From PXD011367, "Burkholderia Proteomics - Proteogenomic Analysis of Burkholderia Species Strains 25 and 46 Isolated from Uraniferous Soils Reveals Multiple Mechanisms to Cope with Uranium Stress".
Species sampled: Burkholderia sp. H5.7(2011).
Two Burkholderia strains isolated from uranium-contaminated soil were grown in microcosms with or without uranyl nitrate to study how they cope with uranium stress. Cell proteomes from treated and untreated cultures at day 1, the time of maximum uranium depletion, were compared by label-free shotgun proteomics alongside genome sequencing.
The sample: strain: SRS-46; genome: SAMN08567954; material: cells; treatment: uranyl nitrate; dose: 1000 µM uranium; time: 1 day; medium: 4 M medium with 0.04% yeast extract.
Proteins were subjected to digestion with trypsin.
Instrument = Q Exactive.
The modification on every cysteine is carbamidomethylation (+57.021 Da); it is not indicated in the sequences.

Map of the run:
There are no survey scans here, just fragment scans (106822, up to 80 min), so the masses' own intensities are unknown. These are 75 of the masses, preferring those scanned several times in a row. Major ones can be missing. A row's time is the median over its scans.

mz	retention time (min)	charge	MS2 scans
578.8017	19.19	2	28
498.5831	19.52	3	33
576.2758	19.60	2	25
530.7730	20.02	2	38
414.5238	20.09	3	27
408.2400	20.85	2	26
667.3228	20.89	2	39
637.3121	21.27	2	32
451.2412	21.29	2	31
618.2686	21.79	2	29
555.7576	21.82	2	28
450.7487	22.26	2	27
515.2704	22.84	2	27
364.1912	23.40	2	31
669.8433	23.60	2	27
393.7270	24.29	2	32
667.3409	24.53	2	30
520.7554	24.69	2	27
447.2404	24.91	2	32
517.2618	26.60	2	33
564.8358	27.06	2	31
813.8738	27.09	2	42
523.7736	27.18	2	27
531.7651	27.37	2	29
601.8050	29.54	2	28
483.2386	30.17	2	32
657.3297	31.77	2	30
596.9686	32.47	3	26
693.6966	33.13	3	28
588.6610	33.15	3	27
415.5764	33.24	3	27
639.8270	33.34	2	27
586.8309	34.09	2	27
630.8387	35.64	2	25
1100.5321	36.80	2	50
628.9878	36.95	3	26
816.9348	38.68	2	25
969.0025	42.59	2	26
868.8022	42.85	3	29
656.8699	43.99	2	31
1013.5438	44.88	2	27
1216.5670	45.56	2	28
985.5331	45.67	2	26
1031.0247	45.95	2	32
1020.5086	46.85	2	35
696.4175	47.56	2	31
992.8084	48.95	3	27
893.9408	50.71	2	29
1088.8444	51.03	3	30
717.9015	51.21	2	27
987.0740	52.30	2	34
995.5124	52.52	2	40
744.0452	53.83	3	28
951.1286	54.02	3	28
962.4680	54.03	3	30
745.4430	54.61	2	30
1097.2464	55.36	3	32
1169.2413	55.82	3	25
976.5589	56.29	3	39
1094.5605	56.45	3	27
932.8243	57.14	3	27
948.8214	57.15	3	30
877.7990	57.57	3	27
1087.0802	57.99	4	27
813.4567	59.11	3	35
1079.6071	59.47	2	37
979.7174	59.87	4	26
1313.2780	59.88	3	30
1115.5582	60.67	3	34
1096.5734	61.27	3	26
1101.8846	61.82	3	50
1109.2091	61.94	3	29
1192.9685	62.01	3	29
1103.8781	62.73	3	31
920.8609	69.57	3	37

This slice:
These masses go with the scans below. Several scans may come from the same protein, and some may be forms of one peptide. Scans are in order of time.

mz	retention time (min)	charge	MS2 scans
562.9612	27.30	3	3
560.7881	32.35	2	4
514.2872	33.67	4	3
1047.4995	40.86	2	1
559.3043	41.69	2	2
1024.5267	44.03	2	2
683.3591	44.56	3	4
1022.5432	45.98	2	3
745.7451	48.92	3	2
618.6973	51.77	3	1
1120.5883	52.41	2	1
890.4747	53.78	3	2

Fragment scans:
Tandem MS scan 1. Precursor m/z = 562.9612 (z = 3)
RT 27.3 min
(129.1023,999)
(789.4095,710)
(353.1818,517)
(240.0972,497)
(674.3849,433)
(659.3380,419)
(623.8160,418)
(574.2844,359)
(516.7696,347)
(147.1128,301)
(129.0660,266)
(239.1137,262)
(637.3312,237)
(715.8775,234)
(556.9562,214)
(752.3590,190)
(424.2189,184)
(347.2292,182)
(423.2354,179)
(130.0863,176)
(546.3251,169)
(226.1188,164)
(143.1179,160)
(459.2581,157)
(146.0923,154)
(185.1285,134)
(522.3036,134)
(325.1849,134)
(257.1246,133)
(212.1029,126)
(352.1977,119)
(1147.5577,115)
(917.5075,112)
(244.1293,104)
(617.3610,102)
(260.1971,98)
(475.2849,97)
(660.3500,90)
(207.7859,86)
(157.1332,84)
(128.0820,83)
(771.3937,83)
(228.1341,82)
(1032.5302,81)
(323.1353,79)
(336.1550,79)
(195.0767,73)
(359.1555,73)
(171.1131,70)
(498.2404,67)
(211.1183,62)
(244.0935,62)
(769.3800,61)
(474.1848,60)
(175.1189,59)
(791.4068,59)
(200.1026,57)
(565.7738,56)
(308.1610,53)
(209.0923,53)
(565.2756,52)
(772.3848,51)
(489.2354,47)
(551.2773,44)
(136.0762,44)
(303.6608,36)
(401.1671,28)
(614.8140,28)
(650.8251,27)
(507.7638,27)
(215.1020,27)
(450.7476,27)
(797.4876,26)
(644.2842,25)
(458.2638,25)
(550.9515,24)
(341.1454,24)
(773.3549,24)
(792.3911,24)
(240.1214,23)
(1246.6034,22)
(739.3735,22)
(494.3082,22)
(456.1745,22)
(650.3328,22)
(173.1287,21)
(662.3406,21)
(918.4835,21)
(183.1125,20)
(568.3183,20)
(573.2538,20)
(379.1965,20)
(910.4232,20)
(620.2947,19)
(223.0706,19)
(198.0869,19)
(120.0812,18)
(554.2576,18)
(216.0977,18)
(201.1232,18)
Hits:
1. QQLAVDDKDGAAQSLK, very high, 99%
From: Tetratricopeptide repeat protein (CO711_06295, A0AAX2RKA6, Burkholderia cepacia)
Fragment ions: y(1)+ (147.11), y(2)+ (260.20), y(3)+ (347.23), y(4)+ (475.28), y(5)+ (546.33), y(6)+ (617.36), y(7)+ (674.38), y(8)+ (789.41), y(9)+ (917.51), y(9)++ (459.26), y(10)+ (1032.53), y(10)++ (516.77), y(11)+ (1147.56), y(11)++ (574.28), y(12)++ (623.82), y(13)++ (659.34), y(14)++ (715.88), b(2)+ (257.12), y(1)-H2O+ (129.10), y(1)-NH3+ (130.09), y(4)-NH3+ (458.26), y(8)-H2O+ (771.39), y(8)-NH3+ (772.38), y(9)-NH3++ (450.75), y(10)-H2O++ (507.76), y(11)-H2O++ (565.28), y(11)-NH3++ (565.77), y(12)-H2O++ (614.81), y(13)-H2O++ (650.33), y(13)-NH3++ (650.83), b(2)-H2O+ (239.11), b(2)-NH3+ (240.10), b(3)-H2O+ (352.20), b(3)-NH3+ (353.18), b(4)-H2O+ (423.24), b(4)-NH3+ (424.22), b(5)-H2O+ (522.30), b(6)-H2O+ (637.33), b(7)-H2O+ (752.36), b(9)-H2O++ (498.24), p-H2O+++ (556.96), int GA (129.07), int AV-CO (143.12), int LA-CO (157.13), int AV (171.11), int SL-CO (173.13), int SL-H2O (183.11), int LA (185.13), int QS-H2O (198.09), int AQ (200.10), int SL (201.12), int VD (215.10), int QS (216.10), int DGA (244.09), int DK (244.13), int DDK (359.16), int AVDD (401.17), int DDKD (474.18)

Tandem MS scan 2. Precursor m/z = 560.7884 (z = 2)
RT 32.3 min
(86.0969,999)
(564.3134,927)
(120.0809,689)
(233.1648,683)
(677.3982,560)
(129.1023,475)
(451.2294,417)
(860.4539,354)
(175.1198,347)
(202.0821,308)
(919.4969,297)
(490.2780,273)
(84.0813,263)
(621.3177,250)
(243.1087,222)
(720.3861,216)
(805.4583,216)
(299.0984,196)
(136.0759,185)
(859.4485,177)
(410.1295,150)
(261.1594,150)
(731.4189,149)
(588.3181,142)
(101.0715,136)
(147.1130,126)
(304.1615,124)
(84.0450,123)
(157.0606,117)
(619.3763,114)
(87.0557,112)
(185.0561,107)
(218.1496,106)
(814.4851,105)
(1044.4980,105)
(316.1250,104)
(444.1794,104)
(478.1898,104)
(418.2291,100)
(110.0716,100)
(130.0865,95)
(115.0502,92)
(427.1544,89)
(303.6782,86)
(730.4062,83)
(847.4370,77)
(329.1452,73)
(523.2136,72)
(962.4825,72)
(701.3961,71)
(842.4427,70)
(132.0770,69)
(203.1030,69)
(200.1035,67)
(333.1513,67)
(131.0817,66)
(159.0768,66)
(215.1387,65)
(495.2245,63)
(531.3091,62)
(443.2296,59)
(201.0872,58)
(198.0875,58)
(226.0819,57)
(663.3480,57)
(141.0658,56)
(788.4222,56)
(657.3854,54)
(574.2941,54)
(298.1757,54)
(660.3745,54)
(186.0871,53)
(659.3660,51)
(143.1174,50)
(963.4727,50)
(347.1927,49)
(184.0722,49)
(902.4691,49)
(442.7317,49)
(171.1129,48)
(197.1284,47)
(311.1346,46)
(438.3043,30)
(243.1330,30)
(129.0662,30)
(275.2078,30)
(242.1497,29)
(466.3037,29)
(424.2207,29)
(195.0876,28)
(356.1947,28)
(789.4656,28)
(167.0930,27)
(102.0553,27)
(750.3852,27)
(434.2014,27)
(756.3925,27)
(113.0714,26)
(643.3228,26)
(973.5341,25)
Hits:
1. SNNQILFER, very high, 99%
From: Glutamate-1-semialdehyde 2,1-aminomutase (hemL, A0A117XC04, Burkholderia ubonensis)
Fragment ions: y(1)+ (175.12), y(2)+ (304.16), y(3)+ (451.23), y(4)+ (564.31), y(5)+ (677.40), y(6)+ (805.46), y(7)+ (919.50), b(2)+ (202.08), b(3)+ (316.13), b(4)+ (444.18), y(3)-NH3+ (434.20), y(5)-NH3+ (660.37), y(6)-NH3+ (788.42), y(7)-NH3+ (902.47), b(2)-H2O+ (184.07), b(2)-NH3+ (185.06), b(3)-NH3+ (299.10), b(4)-NH3+ (427.15), int LF-CO (233.16), int QI (242.15), int NQ (243.11), int LF (261.16), int NQI (356.19), imm(E-H2O) (84.05), imm(L/I) (86.10), imm(N) (87.06), imm(Q) (101.07), imm(E) (102.06), imm(F) (120.08)

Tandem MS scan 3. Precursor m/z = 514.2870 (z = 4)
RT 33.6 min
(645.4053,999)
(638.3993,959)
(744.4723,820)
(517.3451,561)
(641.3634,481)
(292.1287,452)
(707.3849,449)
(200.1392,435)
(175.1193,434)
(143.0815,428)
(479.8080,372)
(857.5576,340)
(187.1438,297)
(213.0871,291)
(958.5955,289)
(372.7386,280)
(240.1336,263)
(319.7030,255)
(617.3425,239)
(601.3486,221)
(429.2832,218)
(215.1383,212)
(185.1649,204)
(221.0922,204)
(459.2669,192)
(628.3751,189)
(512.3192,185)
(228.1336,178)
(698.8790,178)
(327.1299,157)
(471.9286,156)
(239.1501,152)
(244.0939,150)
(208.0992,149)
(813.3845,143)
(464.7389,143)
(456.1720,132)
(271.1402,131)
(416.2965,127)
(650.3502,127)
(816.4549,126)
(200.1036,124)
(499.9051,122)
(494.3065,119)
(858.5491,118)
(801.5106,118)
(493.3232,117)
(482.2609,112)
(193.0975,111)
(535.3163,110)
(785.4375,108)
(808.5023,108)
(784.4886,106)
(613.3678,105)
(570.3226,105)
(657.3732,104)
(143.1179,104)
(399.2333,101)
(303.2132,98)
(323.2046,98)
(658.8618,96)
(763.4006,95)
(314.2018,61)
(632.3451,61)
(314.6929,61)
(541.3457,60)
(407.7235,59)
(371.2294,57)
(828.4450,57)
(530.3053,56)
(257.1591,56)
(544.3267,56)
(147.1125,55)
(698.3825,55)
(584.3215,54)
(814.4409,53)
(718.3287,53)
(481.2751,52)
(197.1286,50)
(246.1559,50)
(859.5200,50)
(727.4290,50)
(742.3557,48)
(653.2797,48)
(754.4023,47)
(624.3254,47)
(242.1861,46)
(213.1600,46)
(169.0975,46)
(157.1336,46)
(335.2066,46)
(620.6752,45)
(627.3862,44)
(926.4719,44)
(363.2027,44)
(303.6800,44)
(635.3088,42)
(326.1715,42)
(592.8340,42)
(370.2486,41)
Hits:
1. AAQKLEPDNETLVQTLKR, very high, 99%
From: a variant or close relative of Tetratricopeptide repeat protein (CO711_06295, A0AAX2RKA6, Burkholderia cepacia)
Fragment ions: y(1)+ (175.12), y(2)+ (303.21), y(3)+ (416.30), y(4)+ (517.35), y(5)+ (645.41), y(5)++ (323.20), y(6)+ (744.47), y(6)++ (372.74), y(7)+ (857.56), y(7)++ (429.28), y(8)+ (958.60), y(8)++ (479.81), y(9)++ (544.33), y(10)++ (601.35), y(11)++ (658.86), y(12)++ (707.38), y(12)+++ (471.93), y(14)++ (828.45), b(2)+ (143.08), b(3)+ (271.14), b(4)+ (399.23), b(5)+ (512.32), b(6)+ (641.36), y(3)-NH3++ (200.14), y(5)-H2O+ (627.39), y(5)-NH3+ (628.38), y(5)-H2O++ (314.20), y(5)-NH3++ (314.69), y(9)-H2O++ (535.32), y(10)-NH3++ (592.83), y(11)-NH3++ (650.35), y(12)-H2O++ (698.38), y(12)-NH3++ (698.88), y(13)-NH3++ (763.40), b(5)-H2O+ (494.31), a(6)+ (613.37), int LV-CO (185.16), int TL-CO (187.14), int TL-H2O (197.13), int AQ (200.10), int PD (213.09), int LV (213.16), int TL (215.14), int VQ (228.13), int KL (242.19), int NE (244.09), int QK (257.16), int PDN (327.13), int KLE (371.23), int EPDN (456.17)

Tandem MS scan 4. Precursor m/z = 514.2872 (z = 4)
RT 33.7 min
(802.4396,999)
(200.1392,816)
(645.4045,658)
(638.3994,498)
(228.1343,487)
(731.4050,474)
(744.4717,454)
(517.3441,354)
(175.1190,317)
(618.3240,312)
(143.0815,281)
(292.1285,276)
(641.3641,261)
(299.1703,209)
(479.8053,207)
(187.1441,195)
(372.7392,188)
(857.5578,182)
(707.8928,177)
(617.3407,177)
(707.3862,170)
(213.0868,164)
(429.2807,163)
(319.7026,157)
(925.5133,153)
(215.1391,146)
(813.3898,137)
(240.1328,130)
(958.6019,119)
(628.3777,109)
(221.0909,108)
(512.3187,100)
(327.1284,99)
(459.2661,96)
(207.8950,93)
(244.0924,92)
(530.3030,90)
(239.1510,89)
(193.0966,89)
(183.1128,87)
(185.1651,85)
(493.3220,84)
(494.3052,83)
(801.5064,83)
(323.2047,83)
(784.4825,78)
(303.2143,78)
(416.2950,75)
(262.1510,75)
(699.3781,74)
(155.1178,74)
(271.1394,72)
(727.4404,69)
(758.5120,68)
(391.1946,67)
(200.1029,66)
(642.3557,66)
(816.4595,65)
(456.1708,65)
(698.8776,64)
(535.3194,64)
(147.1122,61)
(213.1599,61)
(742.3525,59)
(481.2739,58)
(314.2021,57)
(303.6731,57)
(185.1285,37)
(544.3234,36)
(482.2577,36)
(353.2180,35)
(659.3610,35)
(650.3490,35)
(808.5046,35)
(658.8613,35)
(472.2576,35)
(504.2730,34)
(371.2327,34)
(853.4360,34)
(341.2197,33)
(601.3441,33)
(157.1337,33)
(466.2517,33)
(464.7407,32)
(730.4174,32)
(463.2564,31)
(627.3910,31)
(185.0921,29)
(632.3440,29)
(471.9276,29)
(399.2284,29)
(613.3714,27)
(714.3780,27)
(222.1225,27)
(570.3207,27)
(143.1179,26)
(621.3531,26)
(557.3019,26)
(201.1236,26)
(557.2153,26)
The same precursor as scan 3 and at about the same time. Shared peaks include scan 3's y(7)++, y(8)+, y(8)++, y(9)++, y(10)++, y(11)++, y(12)++ and y(12)+++.
Hits:
1. AAQKLEPDNETLVQTLKR, very high, 99%
From: a variant or close relative of Tetratricopeptide repeat protein (CO711_06295, A0AAX2RKA6, Burkholderia cepacia)
Fragment ions: y(1)+ (175.12), y(2)+ (303.21), y(3)+ (416.30), y(4)+ (517.34), y(5)+ (645.40), y(5)++ (323.20), y(6)+ (744.47), y(6)++ (372.74), y(7)+ (857.56), y(7)++ (429.28), y(8)+ (958.60), y(8)++ (479.81), y(9)++ (544.32), y(10)++ (601.34), y(11)++ (658.86), y(12)++ (707.39), y(12)+++ (471.93), b(2)+ (143.08), b(3)+ (271.14), b(5)+ (512.32), b(6)+ (641.36), b(8)+ (853.44), y(3)-NH3++ (200.14), y(5)-H2O+ (627.39), y(5)-NH3+ (628.38), y(5)-H2O++ (314.20), y(6)-NH3+ (727.44), y(9)-H2O++ (535.32), y(11)-NH3++ (650.35), y(12)-NH3++ (698.88), b(5)-H2O+ (494.31), int PD-CO (185.09), int LV-CO (185.17), int TL-CO (187.14), int AQ (200.10), int PD (213.09), int LV (213.16), int TL (215.14), int VQ (228.13), int NE (244.09), int PDN (327.13), int LVQ (341.22), int EPDN (456.17), int PDNET (557.22), y(12)+++ 13C (472.26), y(11)++ 13C (659.36), y(12)-NH3++ 13C (699.38), y(12)++ 13C (707.89)

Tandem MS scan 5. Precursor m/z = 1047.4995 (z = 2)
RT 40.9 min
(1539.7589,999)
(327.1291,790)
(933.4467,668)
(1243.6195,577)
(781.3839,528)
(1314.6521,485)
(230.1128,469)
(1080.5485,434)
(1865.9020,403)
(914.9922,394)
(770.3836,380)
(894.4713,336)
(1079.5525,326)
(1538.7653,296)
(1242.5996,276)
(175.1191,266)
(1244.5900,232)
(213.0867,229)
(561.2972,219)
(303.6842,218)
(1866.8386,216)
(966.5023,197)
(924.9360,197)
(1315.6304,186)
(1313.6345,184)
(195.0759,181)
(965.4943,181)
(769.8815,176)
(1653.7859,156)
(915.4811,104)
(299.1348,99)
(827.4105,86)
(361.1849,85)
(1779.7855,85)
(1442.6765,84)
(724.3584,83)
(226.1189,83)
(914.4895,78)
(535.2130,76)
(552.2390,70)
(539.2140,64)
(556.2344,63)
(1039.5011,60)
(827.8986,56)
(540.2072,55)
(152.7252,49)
Hits:
1. TQPDNPQAYNALGYSLADR, very high, 98%
From: Tetratricopeptide repeat protein (CO711_06295, A0AAX2RKA6, Burkholderia cepacia)
Fragment ions: y(1)+ (175.12), y(3)+ (361.18), y(5)+ (561.30), y(6)+ (724.36), y(7)+ (781.38), y(8)+ (894.47), y(9)+ (965.49), y(10)+ (1079.55), y(11)+ (1242.60), y(14)+ (1538.77), y(14)++ (769.88), b(2)+ (230.11), b(5)+ (556.23), b(12)+ (1313.63), b(2)-NH3+ (213.09), b(5)-NH3+ (539.21), int PDN (327.13), int PDNPQ (552.24), y(9)+ 13C (966.50), y(10)+ 13C (1080.55)

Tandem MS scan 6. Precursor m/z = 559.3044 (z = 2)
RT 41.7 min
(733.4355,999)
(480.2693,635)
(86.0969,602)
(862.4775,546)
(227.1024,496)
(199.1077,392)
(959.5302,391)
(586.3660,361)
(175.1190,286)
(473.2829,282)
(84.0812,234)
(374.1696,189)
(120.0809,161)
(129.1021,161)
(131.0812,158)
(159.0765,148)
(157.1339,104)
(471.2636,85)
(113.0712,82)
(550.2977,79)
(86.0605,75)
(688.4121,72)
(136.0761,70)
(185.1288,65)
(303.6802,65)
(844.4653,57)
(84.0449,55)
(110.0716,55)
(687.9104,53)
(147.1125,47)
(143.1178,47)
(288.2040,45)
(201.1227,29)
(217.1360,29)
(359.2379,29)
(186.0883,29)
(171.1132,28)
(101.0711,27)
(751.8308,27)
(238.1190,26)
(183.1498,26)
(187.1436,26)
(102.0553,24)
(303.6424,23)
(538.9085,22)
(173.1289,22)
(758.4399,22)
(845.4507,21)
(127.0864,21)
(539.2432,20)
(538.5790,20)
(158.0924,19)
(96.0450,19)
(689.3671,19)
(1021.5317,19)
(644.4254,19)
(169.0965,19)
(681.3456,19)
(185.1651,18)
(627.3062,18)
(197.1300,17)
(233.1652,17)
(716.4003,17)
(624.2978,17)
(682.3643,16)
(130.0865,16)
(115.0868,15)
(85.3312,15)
Hits:
1. GTPEFLNALR, very high, 99%
From: Glutamate-1-semialdehyde 2,1-aminomutase (hemL, A0A117XC04, Burkholderia ubonensis)
Fragment ions: y(1)+ (175.12), y(2)+ (288.20), y(3)+ (359.24), y(4)+ (473.28), y(5)+ (586.37), y(6)+ (733.44), y(7)+ (862.48), y(8)+ (959.53), y(8)++ (480.27), b(2)+ (159.08), y(1)-NH3+ (158.09), y(7)-H2O+ (844.47), y(7)-NH3+ (845.45), y(8)-H2O++ (471.26), b(3)-H2O+ (238.12), a(2)+ (131.08), p-H2O++ (550.30), int AL-CO (157.13), int TP-CO (171.11), int AL (185.13), int NA (186.09), int TP (199.11), int PE (227.10), int PEF (374.17), imm(E-H2O) (84.04), imm(L/I) (86.10), imm(E) (102.06), imm(F) (120.08)

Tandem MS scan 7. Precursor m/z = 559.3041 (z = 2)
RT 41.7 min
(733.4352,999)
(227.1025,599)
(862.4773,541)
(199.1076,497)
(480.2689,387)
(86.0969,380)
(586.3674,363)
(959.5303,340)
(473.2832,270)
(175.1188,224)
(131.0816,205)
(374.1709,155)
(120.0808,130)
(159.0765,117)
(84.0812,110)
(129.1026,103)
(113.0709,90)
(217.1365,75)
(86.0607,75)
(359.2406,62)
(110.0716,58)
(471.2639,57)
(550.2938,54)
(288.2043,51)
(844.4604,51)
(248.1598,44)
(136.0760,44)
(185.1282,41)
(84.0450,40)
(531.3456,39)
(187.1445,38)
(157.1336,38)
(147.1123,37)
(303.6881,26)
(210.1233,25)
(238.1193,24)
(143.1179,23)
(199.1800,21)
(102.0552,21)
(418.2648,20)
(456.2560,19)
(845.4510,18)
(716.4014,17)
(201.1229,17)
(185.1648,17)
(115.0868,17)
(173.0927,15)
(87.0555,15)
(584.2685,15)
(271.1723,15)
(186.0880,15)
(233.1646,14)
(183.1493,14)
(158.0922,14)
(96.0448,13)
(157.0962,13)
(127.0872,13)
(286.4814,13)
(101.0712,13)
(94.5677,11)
The same precursor as scan 6 and at about the same time. Recurring here: that scan's y(2)+, y(3)+, y(4)+, y(5)+, y(6)+, y(7)+, y(8)+ and y(8)++.
Hits:
1. GTPEFLNALR, very high, 99%
From: Glutamate-1-semialdehyde 2,1-aminomutase (hemL, A0A117XC04, Burkholderia ubonensis)
Fragment ions: y(1)+ (175.12), y(2)+ (288.20), y(3)+ (359.24), y(4)+ (473.28), y(5)+ (586.37), y(6)+ (733.44), y(7)+ (862.48), y(8)+ (959.53), y(8)++ (480.27), b(2)+ (159.08), y(1)-NH3+ (158.09), y(4)-NH3+ (456.26), y(7)-H2O+ (844.46), y(7)-NH3+ (845.45), y(8)-H2O++ (471.26), b(3)-H2O+ (238.12), a(2)+ (131.08), p-H2O++ (550.29), int AL-CO (157.13), int AL (185.13), int NA (186.09), int TP (199.11), int PE (227.10), int PEF (374.17), imm(E-H2O) (84.05), imm(L/I) (86.10), imm(N) (87.06), imm(E) (102.06), imm(F) (120.08)

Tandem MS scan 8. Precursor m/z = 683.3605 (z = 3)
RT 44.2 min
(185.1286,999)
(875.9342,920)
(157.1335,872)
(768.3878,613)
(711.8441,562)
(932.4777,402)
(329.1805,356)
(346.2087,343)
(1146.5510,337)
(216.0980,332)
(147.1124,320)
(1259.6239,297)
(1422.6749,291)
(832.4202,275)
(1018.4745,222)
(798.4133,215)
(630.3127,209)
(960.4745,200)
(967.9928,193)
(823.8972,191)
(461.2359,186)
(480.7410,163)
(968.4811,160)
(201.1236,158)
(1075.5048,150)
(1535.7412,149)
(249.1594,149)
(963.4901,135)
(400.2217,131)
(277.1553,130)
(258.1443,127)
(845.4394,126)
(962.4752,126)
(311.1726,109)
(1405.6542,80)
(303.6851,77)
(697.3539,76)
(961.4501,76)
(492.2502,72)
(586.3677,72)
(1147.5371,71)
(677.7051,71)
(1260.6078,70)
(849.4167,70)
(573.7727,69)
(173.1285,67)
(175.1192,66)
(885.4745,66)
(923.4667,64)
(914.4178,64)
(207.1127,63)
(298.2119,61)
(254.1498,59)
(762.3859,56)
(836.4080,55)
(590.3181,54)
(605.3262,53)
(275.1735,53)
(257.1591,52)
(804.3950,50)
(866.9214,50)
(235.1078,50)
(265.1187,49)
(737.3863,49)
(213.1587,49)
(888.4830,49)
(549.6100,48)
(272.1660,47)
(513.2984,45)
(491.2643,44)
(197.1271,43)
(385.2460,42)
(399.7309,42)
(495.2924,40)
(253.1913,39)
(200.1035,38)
Hits:
1. LALSQLYLADDRLDDAQK, very high, 99%
From: Tetratricopeptide repeat protein (CO711_06295, A0AAX2RKA6, Burkholderia cepacia)
Fragment ions: y(1)+ (147.11), y(2)+ (275.17), y(3)+ (346.21), y(4)+ (461.24), y(7)+ (845.44), y(8)+ (960.47), y(8)++ (480.74), y(9)+ (1075.50), y(10)+ (1146.55), y(10)++ (573.77), y(11)+ (1259.62), y(11)++ (630.31), y(12)+ (1422.67), y(12)++ (711.84), y(13)++ (768.39), y(14)++ (832.42), y(15)++ (875.93), y(16)++ (932.48), y(17)++ (967.99), b(2)+ (185.13), b(3)+ (298.21), b(4)+ (385.25), b(5)+ (513.30), y(2)-H2O+ (257.16), y(2)-NH3+ (258.14), y(3)-NH3+ (329.18), y(12)-NH3+ (1405.65), y(14)-NH3++ (823.90), y(15)-H2O++ (866.92), y(16)-H2O++ (923.47), b(5)-H2O+ (495.29), a(2)+ (157.13), int LS-CO (173.13), int AQ (200.10), int LS (201.12), int SQ (216.10), int LY-CO (249.16), int LY (277.16), int ALSQ (400.22)

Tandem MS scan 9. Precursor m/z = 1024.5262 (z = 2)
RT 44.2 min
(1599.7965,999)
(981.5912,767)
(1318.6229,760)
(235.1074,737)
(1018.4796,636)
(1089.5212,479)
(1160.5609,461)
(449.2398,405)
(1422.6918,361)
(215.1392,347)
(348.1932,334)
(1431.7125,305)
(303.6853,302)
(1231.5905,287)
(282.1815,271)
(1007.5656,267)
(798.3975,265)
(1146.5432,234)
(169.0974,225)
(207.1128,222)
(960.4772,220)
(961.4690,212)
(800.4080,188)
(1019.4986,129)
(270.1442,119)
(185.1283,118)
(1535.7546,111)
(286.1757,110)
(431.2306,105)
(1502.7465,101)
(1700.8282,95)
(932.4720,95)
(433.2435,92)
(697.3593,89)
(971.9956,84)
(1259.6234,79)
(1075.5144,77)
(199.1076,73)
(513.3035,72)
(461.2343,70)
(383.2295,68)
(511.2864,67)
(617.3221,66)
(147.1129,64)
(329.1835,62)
The same neutral mass as scan 8, at another charge and at about the same time. The peaks in common include that scan's y(1)+, y(4)+, y(8)+, y(9)+, y(10)+, y(11)+, y(12)+ and y(16)++.
Hits:
1. LALSQLYLADDRLDDAQK, high, 90%
From: Tetratricopeptide repeat protein (CO711_06295, A0AAX2RKA6, Burkholderia cepacia)
Fragment ions: y(1)+ (147.11), y(4)+ (461.23), y(8)+ (960.48), y(9)+ (1075.51), y(10)+ (1146.54), y(11)+ (1259.62), y(12)+ (1422.69), y(13)+ (1535.75), y(16)++ (932.47), b(2)+ (185.13), b(5)+ (513.30), y(3)-NH3+ (329.18)

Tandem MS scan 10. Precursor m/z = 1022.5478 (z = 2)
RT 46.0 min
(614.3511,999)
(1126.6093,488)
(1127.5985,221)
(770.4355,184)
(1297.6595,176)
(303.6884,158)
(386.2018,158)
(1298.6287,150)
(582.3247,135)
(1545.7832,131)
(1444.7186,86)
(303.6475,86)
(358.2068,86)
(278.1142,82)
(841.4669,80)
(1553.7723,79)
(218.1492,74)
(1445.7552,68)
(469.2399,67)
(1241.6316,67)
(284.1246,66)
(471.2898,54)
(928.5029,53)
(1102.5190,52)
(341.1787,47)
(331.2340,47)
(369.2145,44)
Hits:
1. AGSGLLTFGNPTSAGVPADIAK, very high, 99%
From: Glutamate-1-semialdehyde 2,1-aminomutase (hemL, A0A117XC04, Burkholderia ubonensis)
Fragment ions: y(2)+ (218.15), y(3)+ (331.23), y(6)+ (614.35), y(8)+ (770.44), y(9)+ (841.47), y(10)+ (928.50), y(12)+ (1126.61), y(14)+ (1297.66), y(15)+ (1444.72), y(16)+ (1545.78), b(5)+ (386.20), b(7)-H2O+ (582.32), a(5)+ (358.21), int PAD (284.12)

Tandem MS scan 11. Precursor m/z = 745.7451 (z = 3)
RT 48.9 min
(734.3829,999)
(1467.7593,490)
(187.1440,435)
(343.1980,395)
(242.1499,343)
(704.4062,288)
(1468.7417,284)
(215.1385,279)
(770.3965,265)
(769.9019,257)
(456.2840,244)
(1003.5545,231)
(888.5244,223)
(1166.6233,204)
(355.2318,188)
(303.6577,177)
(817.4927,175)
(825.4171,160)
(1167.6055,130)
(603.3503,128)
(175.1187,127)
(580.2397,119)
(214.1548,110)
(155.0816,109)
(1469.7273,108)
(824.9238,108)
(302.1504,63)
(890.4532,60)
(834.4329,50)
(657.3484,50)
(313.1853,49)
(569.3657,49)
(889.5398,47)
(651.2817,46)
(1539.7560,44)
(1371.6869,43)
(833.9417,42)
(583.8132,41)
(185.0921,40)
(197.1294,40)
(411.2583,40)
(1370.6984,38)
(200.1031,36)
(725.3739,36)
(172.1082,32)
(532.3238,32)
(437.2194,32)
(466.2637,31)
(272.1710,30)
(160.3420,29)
Hits:
1. TLQLIQAPGFYDALTAQTKR, very high, 99%
From: Glutamate-1-semialdehyde 2,1-aminomutase (hemL, A0A117XC04, Burkholderia ubonensis)
Fragment ions: y(1)+ (175.12), y(4)+ (532.32), y(5)+ (603.35), y(6)+ (704.41), y(7)+ (817.49), y(8)+ (888.52), y(9)+ (1003.55), y(10)+ (1166.62), y(10)++ (583.81), y(11)++ (657.35), y(12)+ (1370.70), y(13)+ (1467.76), y(13)++ (734.38), y(14)++ (769.90), y(15)++ (833.94), b(2)+ (215.14), b(3)+ (343.20), b(4)+ (456.28), b(5)+ (569.37), y(13)-H2O++ (725.37), y(15)-H2O++ (824.92), y(15)-NH3++ (825.42), b(2)-H2O+ (197.13), a(2)+ (187.14), int PG (155.08), int QA-CO (172.11), int QA (200.10), int LQ-CO (214.15), int LQ (242.15), int PGF (302.15), int IQA (313.19), int LQL (355.23), int PGFYD (580.24), int PGFYDA (651.28), y(14)++ 13C (770.40)

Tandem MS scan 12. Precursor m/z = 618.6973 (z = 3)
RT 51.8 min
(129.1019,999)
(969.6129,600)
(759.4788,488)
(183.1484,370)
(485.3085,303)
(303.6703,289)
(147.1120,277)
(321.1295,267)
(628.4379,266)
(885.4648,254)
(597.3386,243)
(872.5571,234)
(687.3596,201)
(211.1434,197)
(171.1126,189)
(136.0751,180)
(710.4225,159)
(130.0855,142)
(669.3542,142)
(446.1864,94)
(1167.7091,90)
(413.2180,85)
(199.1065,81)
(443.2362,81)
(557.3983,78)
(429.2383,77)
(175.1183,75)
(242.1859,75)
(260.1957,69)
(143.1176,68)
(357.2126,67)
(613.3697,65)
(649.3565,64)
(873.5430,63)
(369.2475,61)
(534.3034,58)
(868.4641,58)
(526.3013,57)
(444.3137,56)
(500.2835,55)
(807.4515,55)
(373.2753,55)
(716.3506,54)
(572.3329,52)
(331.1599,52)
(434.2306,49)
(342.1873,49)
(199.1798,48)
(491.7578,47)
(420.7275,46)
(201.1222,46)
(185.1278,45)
Hits:
1. KLDSKDPTPLMALALIK, very high, 99%
From: Tetratricopeptide repeat protein (CO711_06295, A0AAX2RKA6, Burkholderia cepacia)
Fragment ions: y(1)+ (147.11), y(2)+ (260.20), y(3)+ (373.28), y(4)+ (444.31), y(5)+ (557.40), y(6)+ (628.44), y(7)+ (759.48), y(8)+ (872.56), y(9)+ (969.61), y(9)++ (485.31), y(11)+ (1167.71), b(2)+ (242.19), b(3)+ (357.21), b(5)+ (572.33), b(6)+ (687.36), b(8)+ (885.46), b(8)++ (443.24), b(9)++ (491.76), y(1)-H2O+ (129.10), y(1)-NH3+ (130.09), b(6)-H2O+ (669.35), b(8)-H2O++ (434.23), int PT-CO (171.11), int PL-CO (183.15), int AL (185.13), int PT (199.11), int PL (211.14), int DSK (331.16), int ALAL (369.25), int PLMA (413.22), int DSKD (446.19), int PLMAL (526.30), int PLMALA (597.34)

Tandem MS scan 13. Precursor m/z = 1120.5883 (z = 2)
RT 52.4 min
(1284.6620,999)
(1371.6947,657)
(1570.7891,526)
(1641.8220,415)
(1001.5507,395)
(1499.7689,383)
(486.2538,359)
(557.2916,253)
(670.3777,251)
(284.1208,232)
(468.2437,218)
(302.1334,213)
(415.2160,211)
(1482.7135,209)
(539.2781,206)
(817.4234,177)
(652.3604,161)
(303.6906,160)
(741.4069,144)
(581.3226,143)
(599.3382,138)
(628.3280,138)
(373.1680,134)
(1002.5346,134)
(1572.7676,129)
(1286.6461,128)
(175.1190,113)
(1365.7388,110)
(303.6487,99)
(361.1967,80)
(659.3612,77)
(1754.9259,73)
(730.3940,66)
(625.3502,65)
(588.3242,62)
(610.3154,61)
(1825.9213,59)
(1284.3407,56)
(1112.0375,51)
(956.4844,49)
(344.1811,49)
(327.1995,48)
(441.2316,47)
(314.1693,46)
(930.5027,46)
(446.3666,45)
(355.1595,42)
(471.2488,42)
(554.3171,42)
Hits:
1. ATEIALAAQSPADALSAANLWR, very high, 99%
From: a variant or close relative of Tetratricopeptide repeat protein (CO711_06295, A0AAX2RKA6, Burkholderia cepacia)
Fragment ions: y(1)+ (175.12), y(2)+ (361.20), y(4)+ (588.32), y(5)+ (659.36), y(6)+ (730.39), y(7)+ (817.42), y(8)+ (930.50), y(9)+ (1001.55), y(12)+ (1284.66), y(13)+ (1371.69), y(14)+ (1499.77), y(15)+ (1570.79), y(16)+ (1641.82), y(17)+ (1754.93), y(18)+ (1825.92), b(3)+ (302.13), b(4)+ (415.22), b(5)+ (486.25), b(6)+ (599.34), b(7)+ (670.38), b(8)+ (741.41), y(14)-NH3+ (1482.71), b(3)-H2O+ (284.12), b(5)-H2O+ (468.24), b(6)-H2O+ (581.32), b(7)-H2O+ (652.36), int EIA (314.17), int ALAA (327.20), int TEI (344.18), int PADA (355.16)

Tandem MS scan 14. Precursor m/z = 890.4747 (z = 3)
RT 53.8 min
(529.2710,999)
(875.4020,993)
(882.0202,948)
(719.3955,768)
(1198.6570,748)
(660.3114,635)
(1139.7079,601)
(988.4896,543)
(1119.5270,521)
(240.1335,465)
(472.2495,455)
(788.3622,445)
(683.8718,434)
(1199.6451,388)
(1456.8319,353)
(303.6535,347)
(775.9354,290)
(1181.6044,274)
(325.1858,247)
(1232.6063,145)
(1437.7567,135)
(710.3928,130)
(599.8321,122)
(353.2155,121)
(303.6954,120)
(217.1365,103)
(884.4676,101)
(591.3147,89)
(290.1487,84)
Hits:
1. QALQIRPDYLPAALMLSQMGPAER, moderate, 65%
2. QALQLRPDYLPAALMLSQMGPAER, very low, 25%
Mass alone cannot separate the I and L versions.
From: Tetratricopeptide repeat protein (CO711_06295, A0AAX2RKA6, Burkholderia cepacia)
Fragment ions, assuming the first: y(4)+ (472.25), y(5)+ (529.27), y(6)+ (660.31), y(7)+ (788.36), y(8)+ (875.40), y(9)+ (988.49), y(10)+ (1119.53), y(11)+ (1232.61), b(10)+ (1198.66), b(10)++ (599.83), b(12)++ (683.87), b(13)++ (719.40), b(14)++ (775.94), b(10)-NH3++ (591.31), b(13)-H2O++ (710.39), p-H2O+++ (884.47), int PAA (240.13), int LPAA (353.22)

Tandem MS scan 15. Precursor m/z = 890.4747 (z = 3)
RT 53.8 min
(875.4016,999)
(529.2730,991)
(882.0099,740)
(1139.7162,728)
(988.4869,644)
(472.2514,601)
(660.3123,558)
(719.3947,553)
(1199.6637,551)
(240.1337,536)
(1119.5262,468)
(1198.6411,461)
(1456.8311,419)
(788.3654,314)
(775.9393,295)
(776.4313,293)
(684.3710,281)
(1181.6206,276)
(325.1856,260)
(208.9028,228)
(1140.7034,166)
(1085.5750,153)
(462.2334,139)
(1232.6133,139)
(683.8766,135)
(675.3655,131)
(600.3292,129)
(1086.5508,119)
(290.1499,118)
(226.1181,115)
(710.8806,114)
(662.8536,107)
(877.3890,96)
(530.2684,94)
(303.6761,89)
Hits:
1. QALQIRPDYLPAALMLSQMGPAER, moderate, 65%
2. QALQLRPDYLPAALMLSQMGPAER, very low, 25%
Mass alone cannot separate the I and L versions.
From: Tetratricopeptide repeat protein (CO711_06295, A0AAX2RKA6, Burkholderia cepacia)
Fragment ions, assuming the first: y(4)+ (472.25), y(5)+ (529.27), y(6)+ (660.31), y(7)+ (788.37), y(8)+ (875.40), y(9)+ (988.49), y(10)+ (1119.53), y(11)+ (1232.61), b(9)+ (1085.58), b(12)++ (683.88), b(13)++ (719.39), b(14)++ (775.94), b(10)-NH3+ (1181.62), b(12)-NH3++ (675.37), b(13)-NH3++ (710.88), int GPA (226.12), int PAA (240.13)

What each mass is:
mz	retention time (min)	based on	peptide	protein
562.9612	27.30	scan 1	QQLAVDDKDGAAQSLK	Tetratricopeptide repeat protein (A0AAX2RKA6)
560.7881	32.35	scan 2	SNNQILFER	hemL
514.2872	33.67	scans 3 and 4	AAQKLEPDNETLVQTLKR	a variant or close relative of Tetratricopeptide repeat protein (A0AAX2RKA6)
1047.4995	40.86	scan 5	TQPDNPQAYNALGYSLADR	Tetratricopeptide repeat protein (A0AAX2RKA6)
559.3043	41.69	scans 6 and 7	GTPEFLNALR	hemL
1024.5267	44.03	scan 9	LALSQLYLADDRLDDAQK	Tetratricopeptide repeat protein (A0AAX2RKA6)
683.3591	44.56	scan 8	LALSQLYLADDRLDDAQK	Tetratricopeptide repeat protein (A0AAX2RKA6)
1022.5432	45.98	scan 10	AGSGLLTFGNPTSAGVPADIAK	hemL
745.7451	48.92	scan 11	TLQLIQAPGFYDALTAQTKR	hemL
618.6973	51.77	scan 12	KLDSKDPTPLMALALIK	Tetratricopeptide repeat protein (A0AAX2RKA6)
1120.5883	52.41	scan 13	ATEIALAAQSPADALSAANLWR	a variant or close relative of Tetratricopeptide repeat protein (A0AAX2RKA6)
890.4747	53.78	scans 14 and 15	QALQIRPDYLPAALMLSQMGPAER (I or L uncertain)	Tetratricopeptide repeat protein (A0AAX2RKA6)

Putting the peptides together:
- Scans 1, 3, 4, 5, 8, 9, 12, 13, 14 and 15: 7 peptides of Tetratricopeptide repeat protein (CO711_06295, A0AAX2RKA6, Burkholderia cepacia) or of its close relatives.
- Scans 2, 6, 7, 10 and 11: 4 peptides of Glutamate-1-semialdehyde 2,1-aminomutase (hemL, A0A117XC04, Burkholderia ubonensis). These scans cover residues 2-10, 153-174, 215-224 and 311-330 of its 428 residues.